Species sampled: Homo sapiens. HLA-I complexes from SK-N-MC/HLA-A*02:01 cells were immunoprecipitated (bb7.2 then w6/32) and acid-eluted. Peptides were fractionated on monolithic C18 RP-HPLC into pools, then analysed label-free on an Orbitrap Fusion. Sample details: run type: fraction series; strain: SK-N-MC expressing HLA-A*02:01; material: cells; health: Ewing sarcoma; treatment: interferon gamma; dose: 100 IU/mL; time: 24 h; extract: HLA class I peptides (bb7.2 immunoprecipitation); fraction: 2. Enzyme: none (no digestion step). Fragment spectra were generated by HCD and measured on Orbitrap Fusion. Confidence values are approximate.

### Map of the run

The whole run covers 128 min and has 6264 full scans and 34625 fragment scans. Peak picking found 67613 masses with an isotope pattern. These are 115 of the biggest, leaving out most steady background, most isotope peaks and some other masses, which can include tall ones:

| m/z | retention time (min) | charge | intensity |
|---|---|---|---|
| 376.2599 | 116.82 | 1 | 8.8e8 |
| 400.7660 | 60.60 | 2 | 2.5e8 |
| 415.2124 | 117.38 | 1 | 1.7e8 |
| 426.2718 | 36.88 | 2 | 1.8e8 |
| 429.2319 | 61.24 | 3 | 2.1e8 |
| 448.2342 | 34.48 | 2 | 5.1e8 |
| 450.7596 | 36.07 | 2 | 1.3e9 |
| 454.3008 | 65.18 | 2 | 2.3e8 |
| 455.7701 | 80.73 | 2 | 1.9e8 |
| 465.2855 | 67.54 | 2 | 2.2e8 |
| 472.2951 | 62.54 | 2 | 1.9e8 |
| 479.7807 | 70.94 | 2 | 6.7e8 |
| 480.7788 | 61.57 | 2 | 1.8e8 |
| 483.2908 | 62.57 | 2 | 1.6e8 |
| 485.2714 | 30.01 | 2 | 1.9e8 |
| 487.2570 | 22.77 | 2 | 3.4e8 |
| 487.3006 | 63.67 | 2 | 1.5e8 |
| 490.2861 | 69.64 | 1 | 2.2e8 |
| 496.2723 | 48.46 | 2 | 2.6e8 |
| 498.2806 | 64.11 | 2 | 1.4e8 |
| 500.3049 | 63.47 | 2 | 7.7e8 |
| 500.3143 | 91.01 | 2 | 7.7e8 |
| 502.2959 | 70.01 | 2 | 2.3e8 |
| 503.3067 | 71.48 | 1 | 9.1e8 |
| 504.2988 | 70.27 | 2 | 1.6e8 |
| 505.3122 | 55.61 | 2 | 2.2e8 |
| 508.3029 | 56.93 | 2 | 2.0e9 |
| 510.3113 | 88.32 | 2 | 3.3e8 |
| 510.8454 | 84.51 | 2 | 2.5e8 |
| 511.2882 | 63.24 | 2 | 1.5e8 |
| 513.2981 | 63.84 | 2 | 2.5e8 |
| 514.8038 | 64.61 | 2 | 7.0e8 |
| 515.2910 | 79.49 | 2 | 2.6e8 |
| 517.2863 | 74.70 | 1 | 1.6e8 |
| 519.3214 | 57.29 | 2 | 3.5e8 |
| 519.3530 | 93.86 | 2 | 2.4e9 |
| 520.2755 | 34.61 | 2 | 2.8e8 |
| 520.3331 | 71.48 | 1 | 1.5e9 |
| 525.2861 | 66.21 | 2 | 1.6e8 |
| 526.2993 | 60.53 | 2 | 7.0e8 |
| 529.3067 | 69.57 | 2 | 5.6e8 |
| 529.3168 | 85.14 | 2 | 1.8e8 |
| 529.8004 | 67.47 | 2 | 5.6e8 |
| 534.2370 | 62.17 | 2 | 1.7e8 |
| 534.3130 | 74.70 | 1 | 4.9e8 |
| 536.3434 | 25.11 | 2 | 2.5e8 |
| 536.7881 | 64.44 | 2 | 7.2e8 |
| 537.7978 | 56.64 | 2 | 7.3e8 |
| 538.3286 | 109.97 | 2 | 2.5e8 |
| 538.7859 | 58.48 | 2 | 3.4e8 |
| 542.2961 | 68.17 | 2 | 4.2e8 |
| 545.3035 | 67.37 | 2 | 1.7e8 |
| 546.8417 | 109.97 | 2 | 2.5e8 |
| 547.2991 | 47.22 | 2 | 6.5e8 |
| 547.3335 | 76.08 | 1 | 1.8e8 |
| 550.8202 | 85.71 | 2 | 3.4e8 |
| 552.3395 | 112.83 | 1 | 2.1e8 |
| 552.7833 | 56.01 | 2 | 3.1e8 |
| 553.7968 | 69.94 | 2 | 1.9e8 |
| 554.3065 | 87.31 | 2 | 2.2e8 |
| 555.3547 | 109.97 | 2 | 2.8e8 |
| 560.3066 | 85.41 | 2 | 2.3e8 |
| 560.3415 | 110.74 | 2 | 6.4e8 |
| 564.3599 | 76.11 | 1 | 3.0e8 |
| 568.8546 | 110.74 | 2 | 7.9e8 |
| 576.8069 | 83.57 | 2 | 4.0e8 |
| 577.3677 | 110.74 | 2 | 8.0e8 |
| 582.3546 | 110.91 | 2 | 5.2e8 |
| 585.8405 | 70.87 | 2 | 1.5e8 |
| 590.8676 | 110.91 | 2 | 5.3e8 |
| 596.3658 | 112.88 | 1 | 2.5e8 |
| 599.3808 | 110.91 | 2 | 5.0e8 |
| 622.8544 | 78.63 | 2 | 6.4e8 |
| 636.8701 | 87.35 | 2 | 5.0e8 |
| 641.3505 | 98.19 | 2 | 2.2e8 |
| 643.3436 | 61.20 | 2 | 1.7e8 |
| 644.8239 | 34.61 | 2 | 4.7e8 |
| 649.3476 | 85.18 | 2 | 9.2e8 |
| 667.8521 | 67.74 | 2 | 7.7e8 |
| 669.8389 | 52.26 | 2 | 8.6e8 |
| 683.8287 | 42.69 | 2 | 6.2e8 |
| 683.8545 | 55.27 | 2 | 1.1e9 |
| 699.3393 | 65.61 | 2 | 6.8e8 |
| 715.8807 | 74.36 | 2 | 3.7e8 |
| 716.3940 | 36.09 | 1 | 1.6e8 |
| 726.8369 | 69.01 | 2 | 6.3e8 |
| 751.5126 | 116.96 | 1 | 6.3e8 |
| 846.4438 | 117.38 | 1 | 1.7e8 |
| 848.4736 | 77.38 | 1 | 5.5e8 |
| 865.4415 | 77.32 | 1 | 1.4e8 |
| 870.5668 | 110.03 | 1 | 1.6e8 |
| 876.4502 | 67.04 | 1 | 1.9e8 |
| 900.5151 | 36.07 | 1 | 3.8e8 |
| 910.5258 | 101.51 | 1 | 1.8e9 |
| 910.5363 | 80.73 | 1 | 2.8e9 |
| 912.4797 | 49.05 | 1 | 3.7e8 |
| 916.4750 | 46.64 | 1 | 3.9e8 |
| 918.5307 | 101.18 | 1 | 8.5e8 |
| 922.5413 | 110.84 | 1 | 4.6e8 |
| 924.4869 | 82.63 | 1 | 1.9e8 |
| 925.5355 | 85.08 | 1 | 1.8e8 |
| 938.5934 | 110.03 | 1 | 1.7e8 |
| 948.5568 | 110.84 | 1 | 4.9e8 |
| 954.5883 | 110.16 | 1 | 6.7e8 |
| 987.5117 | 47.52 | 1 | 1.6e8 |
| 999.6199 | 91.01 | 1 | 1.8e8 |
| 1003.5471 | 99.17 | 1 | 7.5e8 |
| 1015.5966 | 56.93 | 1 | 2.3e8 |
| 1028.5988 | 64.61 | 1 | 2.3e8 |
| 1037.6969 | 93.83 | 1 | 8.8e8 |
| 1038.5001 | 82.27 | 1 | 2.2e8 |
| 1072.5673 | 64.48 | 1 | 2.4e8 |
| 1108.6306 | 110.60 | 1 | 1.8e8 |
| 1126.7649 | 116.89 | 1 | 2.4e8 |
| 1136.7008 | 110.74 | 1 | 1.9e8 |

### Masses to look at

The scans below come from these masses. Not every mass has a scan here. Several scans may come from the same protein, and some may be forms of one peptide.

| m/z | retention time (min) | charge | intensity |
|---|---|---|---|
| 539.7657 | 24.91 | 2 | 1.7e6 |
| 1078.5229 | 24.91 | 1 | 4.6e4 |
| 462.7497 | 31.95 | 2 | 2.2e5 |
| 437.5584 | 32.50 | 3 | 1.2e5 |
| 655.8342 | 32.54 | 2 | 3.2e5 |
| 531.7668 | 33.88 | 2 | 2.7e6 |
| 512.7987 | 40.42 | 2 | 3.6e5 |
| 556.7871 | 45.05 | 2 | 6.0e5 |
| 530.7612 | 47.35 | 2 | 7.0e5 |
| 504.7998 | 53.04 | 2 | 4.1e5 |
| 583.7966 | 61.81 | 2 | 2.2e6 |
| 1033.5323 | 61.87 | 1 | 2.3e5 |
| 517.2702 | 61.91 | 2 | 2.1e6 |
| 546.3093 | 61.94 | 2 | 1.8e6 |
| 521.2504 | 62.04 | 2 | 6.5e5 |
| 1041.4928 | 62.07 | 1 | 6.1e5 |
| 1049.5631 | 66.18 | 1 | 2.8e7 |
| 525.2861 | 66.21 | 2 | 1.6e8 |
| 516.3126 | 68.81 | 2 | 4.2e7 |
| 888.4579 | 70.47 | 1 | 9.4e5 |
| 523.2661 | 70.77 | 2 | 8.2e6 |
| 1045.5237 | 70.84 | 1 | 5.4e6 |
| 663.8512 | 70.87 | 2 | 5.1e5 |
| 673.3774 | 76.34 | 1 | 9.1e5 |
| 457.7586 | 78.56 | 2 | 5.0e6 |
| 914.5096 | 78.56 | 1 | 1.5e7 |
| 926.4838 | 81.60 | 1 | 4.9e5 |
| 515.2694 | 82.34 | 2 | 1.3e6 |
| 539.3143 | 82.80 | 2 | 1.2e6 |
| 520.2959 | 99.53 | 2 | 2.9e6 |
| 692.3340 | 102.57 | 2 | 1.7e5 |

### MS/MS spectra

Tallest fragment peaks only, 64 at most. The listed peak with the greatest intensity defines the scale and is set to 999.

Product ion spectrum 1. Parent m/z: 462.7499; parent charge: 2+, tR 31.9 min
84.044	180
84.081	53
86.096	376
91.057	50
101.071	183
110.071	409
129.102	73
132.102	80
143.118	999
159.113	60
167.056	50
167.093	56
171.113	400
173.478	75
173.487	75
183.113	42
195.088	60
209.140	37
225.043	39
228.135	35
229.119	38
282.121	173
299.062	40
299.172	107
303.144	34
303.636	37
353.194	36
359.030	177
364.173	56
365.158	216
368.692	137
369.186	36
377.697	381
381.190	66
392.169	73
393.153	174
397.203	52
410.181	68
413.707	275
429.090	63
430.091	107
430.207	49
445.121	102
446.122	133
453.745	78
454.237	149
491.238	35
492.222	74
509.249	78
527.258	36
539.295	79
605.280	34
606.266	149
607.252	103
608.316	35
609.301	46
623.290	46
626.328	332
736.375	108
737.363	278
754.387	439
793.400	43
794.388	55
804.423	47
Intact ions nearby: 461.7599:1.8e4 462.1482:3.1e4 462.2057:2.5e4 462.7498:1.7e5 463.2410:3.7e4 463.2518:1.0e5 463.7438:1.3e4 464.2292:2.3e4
Best hit: AVQSGHVNL - 0.99
Protein: Transcription initiation factor TFIID subunit 7 (TAF7, Q15545)
Ions assigned: 132.102 -> y1 | 539.295 -> y5 | 626.328 -> y6 | 754.387 -> y7 | 377.697 -> y7 2+ | 171.113 -> b2 | 299.172 -> b3 | 793.400 -> b8 | 397.203 -> b8 2+ | 228.135 -> y2-H2O | 229.119 -> y2-NH3 | 608.316 -> y6-H2O | 609.301 -> y6-NH3 | 736.375 -> y7-H2O | 737.363 -> y7-NH3 | 368.692 -> y7-H2O 2+ | 369.186 -> y7-NH3 2+ | 143.118 -> a2 | 453.745 -> precursor-H2O 2+ | 454.237 -> precursor-NH3 2+ | 167.093 -> internal GH-CO | 195.088 -> internal GH | 282.121 -> internal SGH | 381.190 -> internal SGHV | 410.181 -> internal QSGH | 84.044 -> imm Q-NH3 | 86.096 -> imm L/I | 101.071 -> imm Q | 110.071 -> imm H

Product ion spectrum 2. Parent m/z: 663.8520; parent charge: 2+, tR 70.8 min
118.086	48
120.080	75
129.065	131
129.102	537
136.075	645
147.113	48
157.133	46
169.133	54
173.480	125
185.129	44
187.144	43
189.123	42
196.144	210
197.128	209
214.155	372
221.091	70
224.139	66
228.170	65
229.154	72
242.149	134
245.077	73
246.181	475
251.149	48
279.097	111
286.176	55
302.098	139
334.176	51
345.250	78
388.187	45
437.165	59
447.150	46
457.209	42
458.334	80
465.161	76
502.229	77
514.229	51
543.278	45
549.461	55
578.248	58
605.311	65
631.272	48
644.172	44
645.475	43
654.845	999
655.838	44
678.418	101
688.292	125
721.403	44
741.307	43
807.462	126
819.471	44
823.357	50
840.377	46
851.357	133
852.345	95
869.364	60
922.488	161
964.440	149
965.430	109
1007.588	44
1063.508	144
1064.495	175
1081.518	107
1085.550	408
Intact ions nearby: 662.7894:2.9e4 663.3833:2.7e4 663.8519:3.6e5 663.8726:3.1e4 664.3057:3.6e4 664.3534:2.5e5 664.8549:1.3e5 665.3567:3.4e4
Best hit: QIYDEGYLVKV - 0.99
Protein: Alanine--tRNA ligase, cytoplasmic (AARS1, P49588)
Ions assigned: 118.086 -> y1 | 246.181 -> y2 | 345.250 -> y3 | 458.334 -> y4 | 678.418 -> y6 | 807.462 -> y7 | 922.488 -> y8 | 1085.550 -> y9 | 543.278 -> y9 2+ | 242.149 -> b2 | 869.364 -> b7 | 1081.518 -> b9 | 605.311 -> b10 2+ | 228.170 -> y2-H2O | 229.154 -> y2-NH3 | 224.139 -> b2-H2O | 388.187 -> b3-NH3 | 502.229 -> b4-H2O | 631.272 -> b5-H2O | 688.292 -> b6-H2O | 851.357 -> b7-H2O | 852.345 -> b7-NH3 | 964.440 -> b8-H2O | 965.430 -> b8-NH3 | 1063.508 -> b9-H2O | 1064.495 -> b9-NH3 | 214.155 -> a2 | 654.845 -> precursor-H2O 2+ | 221.091 -> internal GY | 245.077 -> internal DE | 279.097 -> internal YD | 302.098 -> internal DEG | 334.176 -> internal GYL | 465.161 -> internal YDEG | 136.075 -> imm Y

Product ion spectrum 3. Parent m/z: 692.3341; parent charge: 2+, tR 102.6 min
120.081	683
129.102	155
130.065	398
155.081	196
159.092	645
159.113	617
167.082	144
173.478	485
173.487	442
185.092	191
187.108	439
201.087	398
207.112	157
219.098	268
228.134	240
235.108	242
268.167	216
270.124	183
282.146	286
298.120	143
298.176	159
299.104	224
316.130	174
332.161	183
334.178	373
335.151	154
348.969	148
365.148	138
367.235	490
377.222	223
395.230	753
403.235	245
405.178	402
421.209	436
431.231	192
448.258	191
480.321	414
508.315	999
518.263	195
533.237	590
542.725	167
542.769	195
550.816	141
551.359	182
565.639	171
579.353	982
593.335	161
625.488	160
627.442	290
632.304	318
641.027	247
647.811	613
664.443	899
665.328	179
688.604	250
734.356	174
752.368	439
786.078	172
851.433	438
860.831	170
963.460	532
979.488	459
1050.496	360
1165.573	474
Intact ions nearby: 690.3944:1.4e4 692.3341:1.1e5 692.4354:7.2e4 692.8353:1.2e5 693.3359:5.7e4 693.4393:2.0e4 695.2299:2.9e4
Best hit: SVFSPSFVQWEA - 0.99
Protein: Exportin-5 (XPO5, Q9HAV4)
Ions assigned: 219.098 -> y2 | 405.178 -> y3 | 533.237 -> y4 | 632.304 -> y5 | 963.460 -> y8 | 1050.496 -> y9 | 187.108 -> b2 | 334.178 -> b3 | 421.209 -> b4 | 518.263 -> b5 | 752.368 -> b7 | 851.433 -> b8 | 979.488 -> b9 | 1165.573 -> b10 | 201.087 -> y2-H2O | 734.356 -> b7-H2O | 159.113 -> a2 | 332.161 -> internal FSP | 431.231 -> internal VFSP | 120.081 -> imm F | 159.092 -> imm W

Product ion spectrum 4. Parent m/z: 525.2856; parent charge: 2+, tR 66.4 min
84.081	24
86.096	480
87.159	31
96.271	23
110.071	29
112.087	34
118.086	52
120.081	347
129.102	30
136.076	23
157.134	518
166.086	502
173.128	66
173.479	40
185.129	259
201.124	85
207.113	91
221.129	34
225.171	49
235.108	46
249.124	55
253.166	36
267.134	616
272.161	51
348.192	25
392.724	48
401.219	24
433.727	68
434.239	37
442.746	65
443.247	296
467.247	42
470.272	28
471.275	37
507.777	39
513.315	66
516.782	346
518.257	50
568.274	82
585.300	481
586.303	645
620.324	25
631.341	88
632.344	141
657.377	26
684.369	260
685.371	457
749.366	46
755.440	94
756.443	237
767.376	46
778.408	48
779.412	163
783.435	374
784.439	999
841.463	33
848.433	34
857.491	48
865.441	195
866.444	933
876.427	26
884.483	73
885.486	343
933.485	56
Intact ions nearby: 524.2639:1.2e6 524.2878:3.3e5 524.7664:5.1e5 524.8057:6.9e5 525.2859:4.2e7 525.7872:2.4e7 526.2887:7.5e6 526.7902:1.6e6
Best hit: RLAEDVVTF - 0.99
Protein: Exportin-5 (XPO5, Q9HAV4)
Ions assigned: 166.086 -> y1 | 267.134 -> y2 | 470.272 -> b4 | 585.300 -> b5 | 684.369 -> b6 | 783.435 -> b7 | 884.483 -> b8 | 442.746 -> b8 2+ | 249.124 -> y2-H2O | 348.192 -> y3-H2O | 253.166 -> b2-NH3 | 568.274 -> b5-NH3 | 755.440 -> a7 | 86.096 -> imm L/I | 112.087 -> imm R-NH3 | 120.081 -> imm F
Probably co-isolated: ALSFIRDEV (2+), giving 118.086 -> y1 | 185.129 -> b2 | 272.161 -> b3 | 518.257 -> y4 | 631.341 -> y5 | 778.408 -> y6 | 865.441 -> y7

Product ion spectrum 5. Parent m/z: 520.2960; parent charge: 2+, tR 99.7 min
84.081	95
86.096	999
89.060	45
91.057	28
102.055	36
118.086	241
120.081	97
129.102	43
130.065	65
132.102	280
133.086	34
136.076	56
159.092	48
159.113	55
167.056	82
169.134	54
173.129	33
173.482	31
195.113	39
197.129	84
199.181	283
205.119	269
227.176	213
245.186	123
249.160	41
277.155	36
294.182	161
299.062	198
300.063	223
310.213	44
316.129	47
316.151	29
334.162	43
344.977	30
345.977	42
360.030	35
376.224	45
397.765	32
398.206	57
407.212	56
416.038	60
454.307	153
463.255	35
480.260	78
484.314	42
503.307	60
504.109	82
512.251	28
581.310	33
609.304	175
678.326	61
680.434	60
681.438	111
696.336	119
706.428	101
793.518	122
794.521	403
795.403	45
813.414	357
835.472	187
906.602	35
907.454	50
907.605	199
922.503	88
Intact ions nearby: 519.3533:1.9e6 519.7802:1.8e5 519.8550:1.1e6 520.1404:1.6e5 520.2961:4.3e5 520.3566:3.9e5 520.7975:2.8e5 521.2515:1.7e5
Best hit: LLPPVWESV - 0.99
Protein: Huntingtin-associated protein 1 (HAP1, P54257)
Ions assigned: 118.086 -> y1 | 205.119 -> y2 | 334.162 -> y3 | 813.414 -> y7 | 227.176 -> b2 | 706.428 -> b6 | 835.472 -> b7 | 922.503 -> b8 | 316.151 -> y3-H2O | 795.403 -> y7-H2O | 199.181 -> a2 | 169.134 -> internal PV-CO | 195.113 -> internal PP | 197.129 -> internal PV | 294.182 -> internal PPV | 316.129 -> internal WE | 480.260 -> internal PPVW | 512.251 -> internal PVWE | 609.304 -> internal PPVWE | 696.336 -> internal PPVWES | 86.096 -> imm L/I | 102.055 -> imm E | 159.092 -> imm W
Probably co-isolated: KLLEPVLLL (2+), giving 132.102 -> y1 | 245.186 -> y2 | 484.314 -> b4 | 680.434 -> b6 | 793.518 -> b7 | 906.602 -> b8

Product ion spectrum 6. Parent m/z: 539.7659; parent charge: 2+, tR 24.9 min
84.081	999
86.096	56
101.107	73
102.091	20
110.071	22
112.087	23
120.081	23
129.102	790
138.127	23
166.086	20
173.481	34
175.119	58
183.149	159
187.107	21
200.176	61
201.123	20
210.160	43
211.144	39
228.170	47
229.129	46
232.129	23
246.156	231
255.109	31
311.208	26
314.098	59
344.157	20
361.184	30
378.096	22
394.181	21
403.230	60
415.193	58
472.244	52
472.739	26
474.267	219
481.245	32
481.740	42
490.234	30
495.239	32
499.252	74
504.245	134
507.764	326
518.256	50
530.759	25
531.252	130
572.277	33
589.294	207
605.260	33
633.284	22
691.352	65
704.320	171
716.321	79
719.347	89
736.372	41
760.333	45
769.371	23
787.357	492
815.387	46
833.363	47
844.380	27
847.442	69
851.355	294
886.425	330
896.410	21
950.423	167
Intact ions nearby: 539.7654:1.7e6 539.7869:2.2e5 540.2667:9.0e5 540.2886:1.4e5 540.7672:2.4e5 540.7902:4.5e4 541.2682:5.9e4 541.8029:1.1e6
Best hit: KVM(+15.99)DDLDRA - 0.99
Protein: Alanine--tRNA ligase, cytoplasmic (AARS1, P49588)
Ions assigned: 246.156 -> y2 | 361.184 -> y3 | 474.267 -> y4 | 589.294 -> y5 | 704.320 -> y6 | 851.355 -> y7 | 950.423 -> y8 | 228.170 -> b2 | 490.234 -> b4 | 605.260 -> b5 | 833.363 -> b7 | 495.239 -> b8 2+ | 229.129 -> y2-NH3 | 344.157 -> y3-NH3 | 787.357 -> y7-CH4SO | 886.425 -> y8-CH4SO | 210.160 -> b2-H2O | 211.144 -> b2-NH3 | 311.208 -> b3-CH4SO | 769.371 -> b7-CH4SO | 101.107 -> a1 | 200.176 -> a2 | 507.764 -> precursor-CH4SO 2+ | 530.759 -> precursor-H2O 2+ | 531.252 -> precursor-NH3 2+ | 378.096 -> internal M(+15.99)DD | 84.081 -> imm K-NH3 | 86.096 -> imm L/I | 112.087 -> imm R-NH3

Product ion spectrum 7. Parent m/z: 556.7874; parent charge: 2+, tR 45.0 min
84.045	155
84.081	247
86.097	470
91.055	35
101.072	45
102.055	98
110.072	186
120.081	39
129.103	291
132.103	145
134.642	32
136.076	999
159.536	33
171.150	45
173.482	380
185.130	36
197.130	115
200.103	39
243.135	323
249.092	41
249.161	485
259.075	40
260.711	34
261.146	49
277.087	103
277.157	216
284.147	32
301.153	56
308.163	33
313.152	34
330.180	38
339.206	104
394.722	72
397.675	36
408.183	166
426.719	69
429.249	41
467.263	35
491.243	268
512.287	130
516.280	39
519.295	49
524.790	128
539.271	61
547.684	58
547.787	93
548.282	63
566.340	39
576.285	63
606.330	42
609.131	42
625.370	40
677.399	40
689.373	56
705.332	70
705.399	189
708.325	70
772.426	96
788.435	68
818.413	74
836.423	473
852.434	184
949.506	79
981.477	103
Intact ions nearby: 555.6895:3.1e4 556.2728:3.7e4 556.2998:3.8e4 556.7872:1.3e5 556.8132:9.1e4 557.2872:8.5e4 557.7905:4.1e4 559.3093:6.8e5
Best hit: YLKNSVM(+15.99)EL - 0.99
Protein: Exportin-5 (XPO5, Q9HAV4)
Ions assigned: 132.103 -> y1 | 261.146 -> y2 | 408.183 -> y3 | 708.325 -> y6 | 836.423 -> y7 | 949.506 -> y8 | 277.157 -> b2 | 519.295 -> b4 | 606.330 -> b5 | 705.399 -> b6 | 852.434 -> b7 | 426.719 -> b7 2+ | 981.477 -> b8 | 491.243 -> b8 2+ | 243.135 -> y2-H2O | 772.426 -> y7-CH4SO | 818.413 -> y7-H2O | 788.435 -> b7-CH4SO | 249.161 -> a2 | 677.399 -> a6 | 524.790 -> precursor-CH4SO 2+ | 547.787 -> precursor-H2O 2+ | 548.282 -> precursor-NH3 2+ | 249.092 -> internal M(+15.99)E-CO | 259.075 -> internal M(+15.99)E-H2O | 277.087 -> internal M(+15.99)E | 301.153 -> internal NSV | 330.180 -> internal KNS | 429.249 -> internal KNSV | 84.045 -> imm E-H2O | 84.081 -> imm K-NH3 | 86.097 -> imm L/I | 102.055 -> imm E | 136.076 -> imm Y

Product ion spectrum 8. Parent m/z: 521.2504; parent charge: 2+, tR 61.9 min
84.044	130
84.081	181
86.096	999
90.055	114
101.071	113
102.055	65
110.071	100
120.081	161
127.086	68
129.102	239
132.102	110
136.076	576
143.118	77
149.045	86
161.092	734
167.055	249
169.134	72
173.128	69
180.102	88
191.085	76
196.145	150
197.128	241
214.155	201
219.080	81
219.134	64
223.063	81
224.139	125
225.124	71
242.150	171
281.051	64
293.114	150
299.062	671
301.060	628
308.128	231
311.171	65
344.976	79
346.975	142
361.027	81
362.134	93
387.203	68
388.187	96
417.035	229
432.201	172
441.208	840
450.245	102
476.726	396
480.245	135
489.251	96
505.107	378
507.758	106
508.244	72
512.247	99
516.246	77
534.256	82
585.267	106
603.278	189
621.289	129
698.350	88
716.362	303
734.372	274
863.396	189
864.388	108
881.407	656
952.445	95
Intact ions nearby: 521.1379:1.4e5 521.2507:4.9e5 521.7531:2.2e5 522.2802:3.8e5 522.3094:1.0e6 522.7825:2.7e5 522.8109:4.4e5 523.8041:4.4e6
Best hit: QLYESLM(+15.99)AA - 0.99
Protein: Protein MIX23 (MIX23, Q4VC31)
Ions assigned: 90.055 -> y1 | 161.092 -> y2 | 308.128 -> y3 | 508.244 -> y5 | 242.150 -> b2 | 534.256 -> b4 | 621.289 -> b5 | 734.372 -> b6 | 881.407 -> b7 | 952.445 -> b8 | 224.139 -> b2-H2O | 225.124 -> b2-NH3 | 387.203 -> b3-H2O | 388.187 -> b3-NH3 | 516.246 -> b4-H2O | 603.278 -> b5-H2O | 716.362 -> b6-H2O | 863.396 -> b7-H2O | 864.388 -> b7-NH3 | 101.071 -> a1 | 214.155 -> a2 | 489.251 -> precursor-CH4SO 2+ | 512.247 -> precursor-H2O 2+ | 191.085 -> internal M(+15.99)A-CO | 219.080 -> internal M(+15.99)A | 293.114 -> internal YE | 84.044 -> imm E-H2O | 86.096 -> imm L/I | 102.055 -> imm E | 136.076 -> imm Y

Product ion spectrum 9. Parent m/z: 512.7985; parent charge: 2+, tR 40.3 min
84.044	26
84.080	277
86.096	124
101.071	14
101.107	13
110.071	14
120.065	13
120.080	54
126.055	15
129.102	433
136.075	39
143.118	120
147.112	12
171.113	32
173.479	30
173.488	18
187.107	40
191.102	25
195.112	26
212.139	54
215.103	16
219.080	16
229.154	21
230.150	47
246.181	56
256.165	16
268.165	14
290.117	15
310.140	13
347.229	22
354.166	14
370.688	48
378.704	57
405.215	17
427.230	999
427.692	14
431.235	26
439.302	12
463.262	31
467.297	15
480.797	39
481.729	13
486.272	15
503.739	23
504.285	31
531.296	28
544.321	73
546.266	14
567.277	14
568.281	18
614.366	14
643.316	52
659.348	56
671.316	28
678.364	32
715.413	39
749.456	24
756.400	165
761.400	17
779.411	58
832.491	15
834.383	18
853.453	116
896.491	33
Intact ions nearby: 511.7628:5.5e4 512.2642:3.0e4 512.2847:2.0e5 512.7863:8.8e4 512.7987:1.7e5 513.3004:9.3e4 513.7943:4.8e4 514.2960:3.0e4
Best hit: KM(+15.99)AALFTKV - 0.90
Protein: Small G protein signaling modulator 2 (SGSM2, O43147)
Ions assigned: 246.181 -> y2 | 347.229 -> y3 | 749.456 -> y7 | 896.491 -> y8 | 531.296 -> b5 | 678.364 -> b6 | 779.411 -> b7 | 229.154 -> y2-NH3 | 832.491 -> y8-CH4SO | 212.139 -> b2-CH4SO | 467.297 -> b5-CH4SO | 614.366 -> b6-CH4SO | 715.413 -> b7-CH4SO | 761.400 -> b7-H2O | 101.107 -> a1 | 480.797 -> precursor-CH4SO 2+ | 504.285 -> precursor-NH3 2+ | 84.080 -> imm K-NH3 | 86.096 -> imm L/I | 120.080 -> imm F

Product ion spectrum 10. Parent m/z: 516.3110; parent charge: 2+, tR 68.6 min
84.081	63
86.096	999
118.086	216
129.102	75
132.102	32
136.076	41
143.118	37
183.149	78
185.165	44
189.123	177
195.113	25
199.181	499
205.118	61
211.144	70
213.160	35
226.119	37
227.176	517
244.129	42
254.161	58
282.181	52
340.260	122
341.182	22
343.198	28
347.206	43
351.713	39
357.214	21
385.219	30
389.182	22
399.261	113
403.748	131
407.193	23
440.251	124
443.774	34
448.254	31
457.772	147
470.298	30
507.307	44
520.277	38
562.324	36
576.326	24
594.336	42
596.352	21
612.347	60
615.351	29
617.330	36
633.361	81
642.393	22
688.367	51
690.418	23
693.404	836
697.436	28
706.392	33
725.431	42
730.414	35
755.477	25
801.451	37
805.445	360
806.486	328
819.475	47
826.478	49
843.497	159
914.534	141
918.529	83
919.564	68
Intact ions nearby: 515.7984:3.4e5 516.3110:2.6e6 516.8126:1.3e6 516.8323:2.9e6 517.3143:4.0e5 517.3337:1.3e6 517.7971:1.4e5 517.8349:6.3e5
Best hit: ILDKYPLAV - 0.99
Protein: Aspartate--tRNA ligase, cytoplasmic (DARS1, P14868)
Ions assigned: 118.086 -> y1 | 189.123 -> y2 | 399.261 -> y4 | 562.324 -> y5 | 690.418 -> y6 | 805.445 -> y7 | 918.529 -> y8 | 227.176 -> b2 | 470.298 -> b4 | 633.361 -> b5 | 730.414 -> b6 | 843.497 -> b7 | 914.534 -> b8 | 457.772 -> b8 2+ | 615.351 -> b5-H2O | 826.478 -> b7-NH3 | 199.181 -> a2 | 507.307 -> precursor-H2O 2+ | 183.149 -> internal PL-CO | 211.144 -> internal PL | 244.129 -> internal DK | 282.181 -> internal PLA | 357.214 -> internal LDK | 407.193 -> internal DKY | 520.277 -> internal LDKY | 84.081 -> imm K-NH3 | 86.096 -> imm L/I | 136.076 -> imm Y

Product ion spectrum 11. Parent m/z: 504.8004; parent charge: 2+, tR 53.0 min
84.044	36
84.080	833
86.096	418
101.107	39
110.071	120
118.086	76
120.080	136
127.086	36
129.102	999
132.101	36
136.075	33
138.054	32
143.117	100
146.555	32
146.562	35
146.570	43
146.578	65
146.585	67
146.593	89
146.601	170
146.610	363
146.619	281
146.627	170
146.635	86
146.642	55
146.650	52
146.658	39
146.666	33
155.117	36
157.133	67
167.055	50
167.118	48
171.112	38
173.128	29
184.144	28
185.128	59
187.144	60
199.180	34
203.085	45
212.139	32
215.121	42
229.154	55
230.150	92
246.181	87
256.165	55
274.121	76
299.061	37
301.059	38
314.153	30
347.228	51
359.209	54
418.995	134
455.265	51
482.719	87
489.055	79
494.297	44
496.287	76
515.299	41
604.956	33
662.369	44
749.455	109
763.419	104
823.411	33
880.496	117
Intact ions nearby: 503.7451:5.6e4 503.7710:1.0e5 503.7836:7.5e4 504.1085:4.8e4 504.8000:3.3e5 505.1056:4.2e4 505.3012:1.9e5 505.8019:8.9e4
Compared with scan 9, this peptide measures about 16.00 Da lighter. Recurring here: scan 9's y2, y3 and y7. Shifted by that mass: that scan's b5 to 515.299, b6 to 662.369, b7 to 763.419, y8 to 880.496.
Best hit: KMAALFTKV - 0.99
Protein: Small G protein signaling modulator 2 (SGSM2, O43147)
Ions assigned: 118.086 -> y1 | 246.181 -> y2 | 347.228 -> y3 | 494.297 -> y4 | 749.455 -> y7 | 880.496 -> y8 | 515.299 -> b5 | 662.369 -> b6 | 763.419 -> b7 | 229.154 -> y2-NH3 | 314.153 -> b3-NH3 | 101.107 -> a1 | 496.287 -> precursor-NH3 2+ | 256.165 -> internal AAL | 274.121 -> internal MAA | 84.080 -> imm K-NH3 | 86.096 -> imm L/I | 120.080 -> imm F

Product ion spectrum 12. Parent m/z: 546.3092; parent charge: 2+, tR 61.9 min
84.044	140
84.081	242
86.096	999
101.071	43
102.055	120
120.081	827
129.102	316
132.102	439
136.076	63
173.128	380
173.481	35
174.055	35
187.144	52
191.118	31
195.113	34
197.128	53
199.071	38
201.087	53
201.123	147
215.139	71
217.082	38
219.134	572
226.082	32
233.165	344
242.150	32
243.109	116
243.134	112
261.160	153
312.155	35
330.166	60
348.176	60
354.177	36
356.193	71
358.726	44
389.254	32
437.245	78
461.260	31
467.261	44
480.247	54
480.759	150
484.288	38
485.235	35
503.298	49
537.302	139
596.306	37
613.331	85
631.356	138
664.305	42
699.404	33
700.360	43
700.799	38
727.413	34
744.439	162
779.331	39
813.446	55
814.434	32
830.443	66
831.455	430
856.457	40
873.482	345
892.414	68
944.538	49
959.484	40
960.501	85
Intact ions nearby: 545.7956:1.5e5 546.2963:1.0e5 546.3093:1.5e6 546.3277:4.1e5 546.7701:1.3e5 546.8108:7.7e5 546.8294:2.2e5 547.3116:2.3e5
Best hit: FLKNQLESL - 0.80 / LFNKQLESI - 0.20
Protein: SLC35A4 upstream open reading frame protein (SLC35A4, L0R6Q1), if the peptide is right
Ions assigned for the first candidate: 132.102 -> y1 | 219.134 -> y2 | 348.176 -> y3 | 461.260 -> y4 | 831.455 -> y7 | 944.538 -> y8 | 261.160 -> b2 | 389.254 -> b3 | 503.298 -> b4 | 631.356 -> b5 | 744.439 -> b6 | 873.482 -> b7 | 437.245 -> b7 2+ | 480.759 -> b8 2+ | 201.123 -> y2-H2O | 330.166 -> y3-H2O | 813.446 -> y7-H2O | 814.434 -> y7-NH3 | 727.413 -> b6-NH3 | 856.457 -> b7-NH3 | 233.165 -> a2 | 537.302 -> precursor-H2O 2+ | 199.071 -> internal ES-H2O | 215.139 -> internal LE-CO | 217.082 -> internal ES | 242.150 -> internal QL | 243.109 -> internal NQ | 243.134 -> internal LE | 356.193 -> internal NQL | 484.288 -> internal LKNQ | 485.235 -> internal NQLE | 84.044 -> imm E-H2O | 84.081 -> imm K-NH3 | 86.096 -> imm L/I | 101.071 -> imm Q | 102.055 -> imm E | 120.081 -> imm F

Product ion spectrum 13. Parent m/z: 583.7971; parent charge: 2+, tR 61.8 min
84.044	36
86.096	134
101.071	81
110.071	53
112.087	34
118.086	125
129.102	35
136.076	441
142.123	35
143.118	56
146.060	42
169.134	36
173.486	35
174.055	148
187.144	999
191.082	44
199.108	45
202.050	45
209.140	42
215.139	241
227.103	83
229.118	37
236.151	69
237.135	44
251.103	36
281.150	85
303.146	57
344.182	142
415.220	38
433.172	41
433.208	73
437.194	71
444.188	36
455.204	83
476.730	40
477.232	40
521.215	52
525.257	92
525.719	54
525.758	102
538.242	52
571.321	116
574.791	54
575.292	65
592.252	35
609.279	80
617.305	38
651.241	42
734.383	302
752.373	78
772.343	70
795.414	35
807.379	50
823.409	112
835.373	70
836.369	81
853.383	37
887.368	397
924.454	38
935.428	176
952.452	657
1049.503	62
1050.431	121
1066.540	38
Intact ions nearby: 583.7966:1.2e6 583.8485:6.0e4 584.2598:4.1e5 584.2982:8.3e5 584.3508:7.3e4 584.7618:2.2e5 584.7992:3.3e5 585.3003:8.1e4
Best hit: TLAEVHWDPV - 0.40 / TLEAVHWDPV - 0.05
Protein: Neuronal cell adhesion molecule (NRCAM, Q92823), if the peptide is right
Ions assigned for the first candidate: 118.086 -> y1 | 752.373 -> y6 | 215.139 -> b2 | 415.220 -> b4 | 952.452 -> b8 | 476.730 -> b8 2+ | 1049.503 -> b9 | 525.257 -> b9 2+ | 187.144 -> a2 | 924.454 -> a8 | 574.791 -> precursor-H2O 2+ | 538.242 -> internal VHWD | 84.044 -> imm E-H2O | 86.096 -> imm L/I | 110.071 -> imm H | 477.232 -> b8 2+ 13C | 525.758 -> b9 2+ 13C | 575.292 -> precursor-H2O 2+ 13C

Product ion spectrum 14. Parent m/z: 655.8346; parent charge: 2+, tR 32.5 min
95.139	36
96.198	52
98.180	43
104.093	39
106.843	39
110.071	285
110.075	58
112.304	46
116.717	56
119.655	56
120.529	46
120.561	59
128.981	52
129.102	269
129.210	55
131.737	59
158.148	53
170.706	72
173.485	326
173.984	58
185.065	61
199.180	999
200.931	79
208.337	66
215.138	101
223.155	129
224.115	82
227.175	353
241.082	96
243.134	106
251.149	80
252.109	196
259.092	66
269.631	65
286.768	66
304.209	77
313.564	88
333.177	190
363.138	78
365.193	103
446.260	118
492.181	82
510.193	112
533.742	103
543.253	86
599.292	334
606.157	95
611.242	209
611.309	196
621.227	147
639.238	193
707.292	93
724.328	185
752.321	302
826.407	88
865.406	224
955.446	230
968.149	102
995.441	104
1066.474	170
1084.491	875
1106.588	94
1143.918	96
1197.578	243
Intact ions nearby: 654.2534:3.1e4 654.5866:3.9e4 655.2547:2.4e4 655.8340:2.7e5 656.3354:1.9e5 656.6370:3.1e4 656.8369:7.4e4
Best hit: ILEEENHIKDA - 0.99
Protein: Exportin-5 (XPO5, Q9HAV4)
Ions assigned: 333.177 -> y3 | 446.260 -> y4 | 826.407 -> y7 | 955.446 -> y8 | 1084.491 -> y9 | 1197.578 -> y10 | 599.292 -> y10 2+ | 227.175 -> b2 | 865.406 -> b7 | 1106.588 -> b9 | 611.309 -> b10 2+ | 1066.474 -> y9-H2O | 533.742 -> y9-H2O 2+ | 199.180 -> a2 | 215.138 -> internal LE-CO | 223.155 -> internal HI-CO | 224.115 -> internal NH-CO | 241.082 -> internal EE-H2O | 243.134 -> internal LE | 251.149 -> internal HI | 252.109 -> internal NH | 259.092 -> internal EE | 365.193 -> internal NHI | 510.193 -> internal EENH | 110.071 -> imm H

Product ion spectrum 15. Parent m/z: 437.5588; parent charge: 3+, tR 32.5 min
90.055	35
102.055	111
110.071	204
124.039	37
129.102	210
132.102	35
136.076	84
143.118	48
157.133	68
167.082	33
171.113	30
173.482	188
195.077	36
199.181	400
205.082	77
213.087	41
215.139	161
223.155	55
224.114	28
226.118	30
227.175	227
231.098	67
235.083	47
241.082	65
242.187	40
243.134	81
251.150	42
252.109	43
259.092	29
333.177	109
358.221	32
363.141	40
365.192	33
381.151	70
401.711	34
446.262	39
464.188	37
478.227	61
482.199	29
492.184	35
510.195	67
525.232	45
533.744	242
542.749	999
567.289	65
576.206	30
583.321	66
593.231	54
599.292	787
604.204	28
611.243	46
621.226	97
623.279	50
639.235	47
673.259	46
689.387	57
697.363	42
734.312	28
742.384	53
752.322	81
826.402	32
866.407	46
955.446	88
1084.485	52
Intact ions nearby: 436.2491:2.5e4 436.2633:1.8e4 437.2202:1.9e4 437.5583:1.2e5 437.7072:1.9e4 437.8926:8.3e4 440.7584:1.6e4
Same neutral mass as scan 14, in a different charge state and at about the same time. Recurring here: scan 14's b2, y3, y4, y7, y8, y9 and y10 2+.
Best hit: ILEEENHIKDA - 0.99
Protein: Exportin-5 (XPO5, Q9HAV4)
Ions assigned: 90.055 -> y1 | 205.082 -> y2 | 333.177 -> y3 | 446.262 -> y4 | 583.321 -> y5 | 697.363 -> y6 | 826.402 -> y7 | 955.446 -> y8 | 478.227 -> y8 2+ | 1084.485 -> y9 | 542.749 -> y9 2+ | 599.292 -> y10 2+ | 227.175 -> b2 | 533.744 -> y9-H2O 2+ | 199.181 -> a2 | 215.139 -> internal LE-CO | 223.155 -> internal HI-CO | 224.114 -> internal NH-CO | 231.098 -> internal EE-CO | 241.082 -> internal EE-H2O | 242.187 -> internal IK | 243.134 -> internal LE | 251.150 -> internal HI | 252.109 -> internal NH | 259.092 -> internal EE | 363.141 -> internal ENH-H2O | 365.192 -> internal NHI | 381.151 -> internal ENH | 510.195 -> internal EENH | 102.055 -> imm E | 110.071 -> imm H

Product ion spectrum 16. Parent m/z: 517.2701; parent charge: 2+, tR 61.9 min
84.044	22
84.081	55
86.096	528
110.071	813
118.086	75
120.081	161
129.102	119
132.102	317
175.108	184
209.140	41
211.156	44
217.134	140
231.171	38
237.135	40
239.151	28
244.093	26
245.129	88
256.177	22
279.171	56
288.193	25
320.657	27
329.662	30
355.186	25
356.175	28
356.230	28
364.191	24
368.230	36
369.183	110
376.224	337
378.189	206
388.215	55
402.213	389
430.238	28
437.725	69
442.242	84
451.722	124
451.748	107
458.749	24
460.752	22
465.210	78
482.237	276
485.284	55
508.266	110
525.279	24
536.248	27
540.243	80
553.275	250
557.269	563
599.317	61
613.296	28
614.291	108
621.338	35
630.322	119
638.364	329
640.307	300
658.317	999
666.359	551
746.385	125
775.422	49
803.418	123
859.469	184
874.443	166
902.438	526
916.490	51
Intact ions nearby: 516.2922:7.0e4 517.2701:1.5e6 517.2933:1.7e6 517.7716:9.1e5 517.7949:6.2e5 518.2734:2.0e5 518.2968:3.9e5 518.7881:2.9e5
Best hit: RVGEDTPFL - 0.99
Protein: Pro-neuregulin-1, membrane-bound isoform (NRG1, Q02297)
Ions assigned: 132.102 -> y1 | 279.171 -> y2 | 376.224 -> y3 | 256.177 -> b2 | 442.242 -> b4 | 557.269 -> b5 | 658.317 -> b6 | 329.662 -> b6 2+ | 378.189 -> b7 2+ | 902.438 -> b8 | 451.722 -> b8 2+ | 239.151 -> b2-NH3 | 540.243 -> b5-NH3 | 640.307 -> b6-H2O | 320.657 -> b6-H2O 2+ | 369.183 -> b7-H2O 2+ | 630.322 -> a6 | 874.443 -> a8 | 508.266 -> precursor-H2O 2+ | 217.134 -> internal PF-CO | 245.129 -> internal PF | 84.044 -> imm E-H2O | 86.096 -> imm L/I | 120.081 -> imm F
Probably co-isolated: KQVDQFLGV (2+), giving 118.086 -> y1 | 175.108 -> y2 | 288.193 -> y3 | 356.230 -> b3 | 599.317 -> b5 | 746.385 -> b6 | 859.469 -> b7 | 916.490 -> b8

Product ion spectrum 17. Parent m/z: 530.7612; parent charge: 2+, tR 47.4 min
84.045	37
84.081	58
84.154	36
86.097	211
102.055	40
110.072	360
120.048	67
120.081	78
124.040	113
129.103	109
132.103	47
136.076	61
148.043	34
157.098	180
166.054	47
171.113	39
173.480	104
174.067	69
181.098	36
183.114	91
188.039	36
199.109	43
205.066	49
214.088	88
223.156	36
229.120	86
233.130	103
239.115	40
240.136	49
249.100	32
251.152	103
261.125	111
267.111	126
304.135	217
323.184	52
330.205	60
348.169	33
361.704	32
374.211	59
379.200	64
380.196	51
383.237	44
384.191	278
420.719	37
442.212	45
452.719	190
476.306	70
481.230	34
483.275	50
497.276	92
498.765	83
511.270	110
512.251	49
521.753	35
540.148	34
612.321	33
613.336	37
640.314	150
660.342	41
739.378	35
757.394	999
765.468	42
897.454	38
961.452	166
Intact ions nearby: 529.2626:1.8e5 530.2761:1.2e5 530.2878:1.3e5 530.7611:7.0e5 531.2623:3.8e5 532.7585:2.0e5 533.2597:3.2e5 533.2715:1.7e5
Best hit: VGM(+15.99)PYLHEV - 0.99
Protein: RasGAP-activating-like protein 1 (RASAL1, O95294)
Ions assigned: 384.191 -> y3 | 497.276 -> y4 | 660.342 -> y5 | 757.394 -> y6 | 379.200 -> y6 2+ | 452.719 -> y7 2+ | 961.452 -> y8 | 481.230 -> y8 2+ | 157.098 -> b2 | 304.135 -> b3 | 229.120 -> y2-H2O | 240.136 -> y4-H2O 2+ | 739.378 -> y6-H2O | 420.719 -> y7-CH4SO 2+ | 897.454 -> y8-CH4SO | 613.336 -> b6-CH4SO | 129.103 -> a2 | 498.765 -> precursor-CH4SO 2+ | 205.066 -> internal GM(+15.99) | 223.156 -> internal LH-CO | 233.130 -> internal PY-CO | 239.115 -> internal HE-CO | 249.100 -> internal HE-H2O | 251.152 -> internal LH | 261.125 -> internal PY | 267.111 -> internal HE | 374.211 -> internal PYL | 380.196 -> internal LHE | 511.270 -> internal PYLH | 640.314 -> internal PYLHE | 84.045 -> imm E-H2O | 86.097 -> imm L/I | 102.055 -> imm E | 110.072 -> imm H | 136.076 -> imm Y

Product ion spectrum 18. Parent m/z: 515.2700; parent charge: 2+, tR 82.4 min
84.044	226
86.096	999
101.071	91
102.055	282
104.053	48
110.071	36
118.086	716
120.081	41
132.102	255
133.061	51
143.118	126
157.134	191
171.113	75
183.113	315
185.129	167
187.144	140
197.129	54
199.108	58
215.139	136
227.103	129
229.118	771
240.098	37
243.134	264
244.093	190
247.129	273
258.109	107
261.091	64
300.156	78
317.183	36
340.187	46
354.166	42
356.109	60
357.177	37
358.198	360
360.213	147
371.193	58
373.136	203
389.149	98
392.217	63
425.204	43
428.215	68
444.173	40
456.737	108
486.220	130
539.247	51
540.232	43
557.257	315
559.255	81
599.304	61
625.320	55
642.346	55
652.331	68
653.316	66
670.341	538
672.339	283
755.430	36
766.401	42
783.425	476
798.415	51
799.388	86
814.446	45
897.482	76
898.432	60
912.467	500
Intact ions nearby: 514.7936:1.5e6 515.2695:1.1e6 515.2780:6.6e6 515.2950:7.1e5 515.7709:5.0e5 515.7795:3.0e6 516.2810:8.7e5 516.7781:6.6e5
Best hit: AVMEQIPEI - 0.95
Protein: Exportin-5 (XPO5, Q9HAV4)
Ions assigned: 132.102 -> y1 | 358.198 -> y3 | 171.113 -> b2 | 559.255 -> b5 | 672.339 -> b6 | 898.432 -> b8 | 243.134 -> y2-H2O | 340.187 -> y3-H2O | 143.118 -> a2 | 371.193 -> internal EQI | 389.149 -> internal MEQ | 84.044 -> imm E-H2O | 86.096 -> imm L/I | 101.071 -> imm Q | 102.055 -> imm E | 104.053 -> imm M

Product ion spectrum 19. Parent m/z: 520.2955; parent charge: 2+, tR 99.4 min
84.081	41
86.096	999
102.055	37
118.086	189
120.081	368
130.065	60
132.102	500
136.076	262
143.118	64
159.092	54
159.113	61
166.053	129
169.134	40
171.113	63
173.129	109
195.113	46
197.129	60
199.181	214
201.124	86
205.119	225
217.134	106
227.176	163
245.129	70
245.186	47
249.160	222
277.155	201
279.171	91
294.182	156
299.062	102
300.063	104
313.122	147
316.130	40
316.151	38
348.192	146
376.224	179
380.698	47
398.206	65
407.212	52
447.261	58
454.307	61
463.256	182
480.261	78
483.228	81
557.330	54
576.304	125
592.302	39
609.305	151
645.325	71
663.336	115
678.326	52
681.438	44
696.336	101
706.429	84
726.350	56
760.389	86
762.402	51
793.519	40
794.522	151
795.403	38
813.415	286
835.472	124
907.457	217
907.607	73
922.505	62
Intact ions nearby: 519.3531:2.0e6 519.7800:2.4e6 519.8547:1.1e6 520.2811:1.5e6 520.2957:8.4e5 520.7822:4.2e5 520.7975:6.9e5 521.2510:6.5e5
The same precursor as scan 5 and at about the same time. The peaks in common include scan 5's b2, b6, b7, b8, y1, y2 and y7.
Best hit: LLPPVWESV - 0.95
Protein: Huntingtin-associated protein 1 (HAP1, P54257)
Ions assigned: 118.086 -> y1 | 205.119 -> y2 | 813.415 -> y7 | 227.176 -> b2 | 706.429 -> b6 | 835.472 -> b7 | 922.505 -> b8 | 316.151 -> y3-H2O | 795.403 -> y7-H2O | 199.181 -> a2 | 294.182 -> internal PPV | 480.261 -> internal PPVW | 609.305 -> internal PPVWE | 696.336 -> internal PPVWES | 86.096 -> imm L/I | 102.055 -> imm E | 159.092 -> imm W
Probably co-isolated: YLAVESPFL (2+), giving 132.102 -> y1 | 277.155 -> b2 | 279.171 -> y2 | 348.192 -> b3 | 376.224 -> y3 | 447.261 -> b4 | 463.256 -> y4 | 576.304 -> b5 | 592.302 -> y5 | 663.336 -> b6 | 760.389 -> b7 | 762.402 -> y7 | 907.457 -> b8

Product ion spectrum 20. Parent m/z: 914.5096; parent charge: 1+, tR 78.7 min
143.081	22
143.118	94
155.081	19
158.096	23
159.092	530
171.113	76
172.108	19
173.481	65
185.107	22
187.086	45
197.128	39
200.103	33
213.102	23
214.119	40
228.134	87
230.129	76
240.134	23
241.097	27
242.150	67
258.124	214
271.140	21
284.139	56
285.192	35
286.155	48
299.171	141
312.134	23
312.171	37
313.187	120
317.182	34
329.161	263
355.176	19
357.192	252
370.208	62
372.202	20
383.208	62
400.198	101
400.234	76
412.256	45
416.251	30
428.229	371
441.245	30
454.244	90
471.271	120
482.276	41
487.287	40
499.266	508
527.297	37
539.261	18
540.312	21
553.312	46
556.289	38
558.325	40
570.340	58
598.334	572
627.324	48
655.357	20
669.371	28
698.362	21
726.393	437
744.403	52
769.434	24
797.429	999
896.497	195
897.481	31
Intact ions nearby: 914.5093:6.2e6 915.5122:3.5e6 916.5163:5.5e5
Best hit: AVWAAVQAV - 0.99
Protein: Zinc finger protein 777 (ZNF777, Q9ULD5)
Ions assigned: 317.182 -> y3 | 416.251 -> y4 | 487.287 -> y5 | 558.325 -> y6 | 744.403 -> y7 | 171.113 -> b2 | 357.192 -> b3 | 428.229 -> b4 | 499.266 -> b5 | 598.334 -> b6 | 726.393 -> b7 | 797.429 -> b8 | 299.171 -> y3-H2O | 143.118 -> a2 | 400.234 -> a4 | 471.271 -> a5 | 570.340 -> a6 | 769.434 -> a8 | 896.497 -> precursor-H2O | 897.481 -> precursor-NH3 | 143.081 -> internal AA | 172.108 -> internal QA-CO | 200.103 -> internal QA | 228.134 -> internal VQ | 230.129 -> internal WA-CO | 242.150 -> internal AAV | 258.124 -> internal WA | 286.155 -> internal VW | 329.161 -> internal WAA | 370.208 -> internal AAVQ | 159.092 -> imm W

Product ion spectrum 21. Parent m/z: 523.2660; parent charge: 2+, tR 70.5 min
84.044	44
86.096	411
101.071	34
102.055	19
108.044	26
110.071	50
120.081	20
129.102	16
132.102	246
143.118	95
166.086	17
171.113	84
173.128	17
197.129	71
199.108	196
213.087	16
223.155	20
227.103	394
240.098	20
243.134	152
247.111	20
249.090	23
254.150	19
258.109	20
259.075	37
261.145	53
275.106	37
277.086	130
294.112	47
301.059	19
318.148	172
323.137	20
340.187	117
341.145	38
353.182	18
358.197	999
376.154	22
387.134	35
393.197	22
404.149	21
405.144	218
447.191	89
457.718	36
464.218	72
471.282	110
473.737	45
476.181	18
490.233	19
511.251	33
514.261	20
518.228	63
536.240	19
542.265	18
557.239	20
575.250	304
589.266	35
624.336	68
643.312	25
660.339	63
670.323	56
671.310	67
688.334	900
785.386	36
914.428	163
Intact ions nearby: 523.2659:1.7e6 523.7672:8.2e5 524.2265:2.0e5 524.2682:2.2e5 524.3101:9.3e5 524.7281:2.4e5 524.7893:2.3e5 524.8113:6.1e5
Compared with scan 18, the neutral mass is about 15.99 Da heavier. Shared peaks include that scan's b2, y1 and y3. Shifted by that mass: scan 18's b5 to 575.250, b6 to 688.334, b8 to 914.428.
Best hit: AVM(+15.99)EQIPEI - 0.99
Protein: Exportin-5 (XPO5, Q9HAV4)
Ions assigned: 132.102 -> y1 | 261.145 -> y2 | 358.197 -> y3 | 471.282 -> y4 | 171.113 -> b2 | 318.148 -> b3 | 447.191 -> b4 | 575.250 -> b5 | 688.334 -> b6 | 785.386 -> b7 | 914.428 -> b8 | 243.134 -> y2-H2O | 340.187 -> y3-H2O | 254.150 -> b3-CH4SO | 511.251 -> b5-CH4SO | 557.239 -> b5-H2O | 624.336 -> b6-CH4SO | 670.323 -> b6-H2O | 671.310 -> b6-NH3 | 143.118 -> a2 | 660.339 -> a6 | 514.261 -> precursor-H2O 2+ | 199.108 -> internal PE-CO | 227.103 -> internal PE | 240.098 -> internal EQ-H2O | 247.111 -> internal VM(+15.99) | 249.090 -> internal M(+15.99)E-CO | 258.109 -> internal EQ | 259.075 -> internal M(+15.99)E-H2O | 277.086 -> internal M(+15.99)E | 376.154 -> internal VM(+15.99)E | 387.134 -> internal M(+15.99)EQ-H2O | 405.144 -> internal M(+15.99)EQ | 518.228 -> internal M(+15.99)EQI | 84.044 -> imm E-H2O | 86.096 -> imm L/I | 101.071 -> imm Q | 102.055 -> imm E

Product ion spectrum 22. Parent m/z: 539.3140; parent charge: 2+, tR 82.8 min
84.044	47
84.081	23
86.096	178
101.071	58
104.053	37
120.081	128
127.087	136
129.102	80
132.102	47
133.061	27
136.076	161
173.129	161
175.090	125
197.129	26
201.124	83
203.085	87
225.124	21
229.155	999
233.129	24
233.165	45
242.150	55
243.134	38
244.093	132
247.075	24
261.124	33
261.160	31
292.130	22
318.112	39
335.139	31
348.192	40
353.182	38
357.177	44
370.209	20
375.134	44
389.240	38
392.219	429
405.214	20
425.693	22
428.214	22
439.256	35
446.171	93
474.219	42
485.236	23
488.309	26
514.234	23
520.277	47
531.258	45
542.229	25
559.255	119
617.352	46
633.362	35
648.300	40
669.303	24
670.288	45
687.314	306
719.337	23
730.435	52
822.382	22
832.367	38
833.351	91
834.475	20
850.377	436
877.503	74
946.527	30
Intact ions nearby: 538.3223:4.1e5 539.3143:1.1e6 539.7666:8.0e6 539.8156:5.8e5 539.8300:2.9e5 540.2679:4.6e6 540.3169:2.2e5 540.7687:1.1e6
Best hit: SLFLEVKEL - 0.99
Protein: Peroxisomal targeting signal 1 receptor (PEX5, P50542)
Ions assigned: 132.102 -> y1 | 389.240 -> y3 | 488.309 -> y4 | 617.352 -> y5 | 730.435 -> y6 | 877.503 -> y7 | 439.256 -> y7 2+ | 201.124 -> b2 | 348.192 -> b3 | 946.527 -> b8 | 243.134 -> y2-H2O | 173.129 -> a2 | 84.044 -> imm E-H2O | 84.081 -> imm K-NH3 | 86.096 -> imm L/I | 120.081 -> imm F

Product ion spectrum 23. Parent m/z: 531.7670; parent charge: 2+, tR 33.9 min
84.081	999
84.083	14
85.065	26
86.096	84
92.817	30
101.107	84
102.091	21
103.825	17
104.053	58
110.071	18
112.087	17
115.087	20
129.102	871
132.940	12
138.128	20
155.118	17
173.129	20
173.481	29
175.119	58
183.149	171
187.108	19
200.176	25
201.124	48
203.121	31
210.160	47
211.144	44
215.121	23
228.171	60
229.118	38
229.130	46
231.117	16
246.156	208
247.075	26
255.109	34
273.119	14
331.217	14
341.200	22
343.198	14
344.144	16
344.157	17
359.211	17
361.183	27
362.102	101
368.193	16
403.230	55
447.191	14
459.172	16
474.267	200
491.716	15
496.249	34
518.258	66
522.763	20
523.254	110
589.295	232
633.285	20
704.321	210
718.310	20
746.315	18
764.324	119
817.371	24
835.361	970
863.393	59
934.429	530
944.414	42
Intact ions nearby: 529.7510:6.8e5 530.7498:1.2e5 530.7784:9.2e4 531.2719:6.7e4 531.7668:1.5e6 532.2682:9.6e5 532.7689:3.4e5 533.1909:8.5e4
Relative to scan 6, the neutral mass is about 16.00 Da lighter. Recurring here: scan 6's b2, y2, y3, y4, y5 and y6. Moved by the same mass: scan 6's b7 to 817.371, y7 to 835.361, y8 to 934.429.
Best hit: KVMDDLDRA - 0.99
Protein: Alanine--tRNA ligase, cytoplasmic (AARS1, P49588)
Ions assigned: 246.156 -> y2 | 361.183 -> y3 | 474.267 -> y4 | 589.295 -> y5 | 704.321 -> y6 | 835.361 -> y7 | 934.429 -> y8 | 228.171 -> b2 | 359.211 -> b3 | 817.371 -> b7 | 229.130 -> y2-NH3 | 344.157 -> y3-NH3 | 210.160 -> b2-H2O | 211.144 -> b2-NH3 | 341.200 -> b3-H2O | 101.107 -> a1 | 200.176 -> a2 | 331.217 -> a3 | 522.763 -> precursor-H2O 2+ | 523.254 -> precursor-NH3 2+ | 201.124 -> internal DL-CO | 203.121 -> internal VM-CO | 229.118 -> internal DL | 231.117 -> internal VM | 247.075 -> internal MD | 344.144 -> internal DDL | 362.102 -> internal MDD | 459.172 -> internal DDLD | 84.081 -> imm K-NH3 | 86.096 -> imm L/I | 104.053 -> imm M | 112.087 -> imm R-NH3

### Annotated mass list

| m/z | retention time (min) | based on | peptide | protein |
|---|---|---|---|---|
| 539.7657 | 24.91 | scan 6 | KVM(+15.99)DDLDRA | AARS1 |
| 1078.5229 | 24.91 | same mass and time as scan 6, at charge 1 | KVM(+15.99)DDLDRA | AARS1 |
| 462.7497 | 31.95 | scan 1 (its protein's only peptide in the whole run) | AVQSGHVNL | TAF7 (rests on one peptide) |
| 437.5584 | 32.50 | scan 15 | ILEEENHIKDA | XPO5 |
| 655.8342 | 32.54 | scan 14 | ILEEENHIKDA | XPO5 |
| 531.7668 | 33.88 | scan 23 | KVMDDLDRA | AARS1 |
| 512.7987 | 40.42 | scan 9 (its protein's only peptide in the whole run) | KM(+15.99)AALFTKV | SGSM2 (rests on one peptide) |
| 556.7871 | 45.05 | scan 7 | YLKNSVM(+15.99)EL | XPO5 |
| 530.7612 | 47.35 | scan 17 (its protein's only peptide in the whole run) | VGM(+15.99)PYLHEV | RASAL1 (rests on one peptide) |
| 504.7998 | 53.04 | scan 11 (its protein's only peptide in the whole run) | KMAALFTKV | SGSM2 (rests on one peptide) |
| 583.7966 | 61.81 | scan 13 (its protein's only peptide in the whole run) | TLAEVHWDPV (only a guess) | NRCAM, if the peptide is right (rests on one peptide) |
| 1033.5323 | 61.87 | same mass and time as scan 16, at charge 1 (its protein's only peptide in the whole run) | RVGEDTPFL | NRG1 (rests on one peptide) |
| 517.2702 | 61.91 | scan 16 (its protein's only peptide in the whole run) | RVGEDTPFL | NRG1 (rests on one peptide) |
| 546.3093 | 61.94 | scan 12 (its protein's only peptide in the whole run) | FLKNQLESL (uncertain) | SLC35A4, if the peptide is right (rests on one peptide) |
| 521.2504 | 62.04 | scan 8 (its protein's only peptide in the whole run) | QLYESLM(+15.99)AA | MIX23 (rests on one peptide) |
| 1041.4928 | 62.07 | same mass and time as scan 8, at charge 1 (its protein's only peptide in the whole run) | QLYESLM(+15.99)AA | MIX23 (rests on one peptide) |
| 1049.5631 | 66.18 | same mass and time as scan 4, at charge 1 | RLAEDVVTF | XPO5 |
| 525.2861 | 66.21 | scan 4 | RLAEDVVTF | XPO5 |
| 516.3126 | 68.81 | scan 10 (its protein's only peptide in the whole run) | ILDKYPLAV | DARS1 (rests on one peptide) |
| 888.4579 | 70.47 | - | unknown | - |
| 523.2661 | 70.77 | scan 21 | AVM(+15.99)EQIPEI | XPO5 |
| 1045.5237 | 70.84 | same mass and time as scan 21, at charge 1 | AVM(+15.99)EQIPEI | XPO5 |
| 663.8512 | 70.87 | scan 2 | QIYDEGYLVKV | AARS1 |
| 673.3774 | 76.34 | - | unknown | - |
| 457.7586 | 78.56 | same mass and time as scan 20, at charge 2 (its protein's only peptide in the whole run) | AVWAAVQAV | ZNF777 (rests on one peptide) |
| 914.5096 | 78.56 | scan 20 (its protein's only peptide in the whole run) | AVWAAVQAV | ZNF777 (rests on one peptide) |
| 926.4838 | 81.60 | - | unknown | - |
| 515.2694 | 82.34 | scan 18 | AVMEQIPEI | XPO5 |
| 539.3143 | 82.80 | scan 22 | SLFLEVKEL | PEX5 |
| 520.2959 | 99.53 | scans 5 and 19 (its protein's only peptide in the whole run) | LLPPVWESV | HAP1 (rests on one peptide) |
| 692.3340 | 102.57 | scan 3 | SVFSPSFVQWEA | XPO5 |

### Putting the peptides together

- Scans 2, 6 and 23: 2 peptides of Alanine--tRNA ligase, cytoplasmic (AARS1, P49588). These scans cover residues 541-551 and 824-832 of its 968 residues.
- Scans 3, 4, 7, 14, 15, 18 and 21: 5 peptides of Exportin-5 (XPO5, Q9HAV4). These scans cover residues 89-97, 105-115, 159-167, 494-505 and 1113-1121 of its 1204 residues.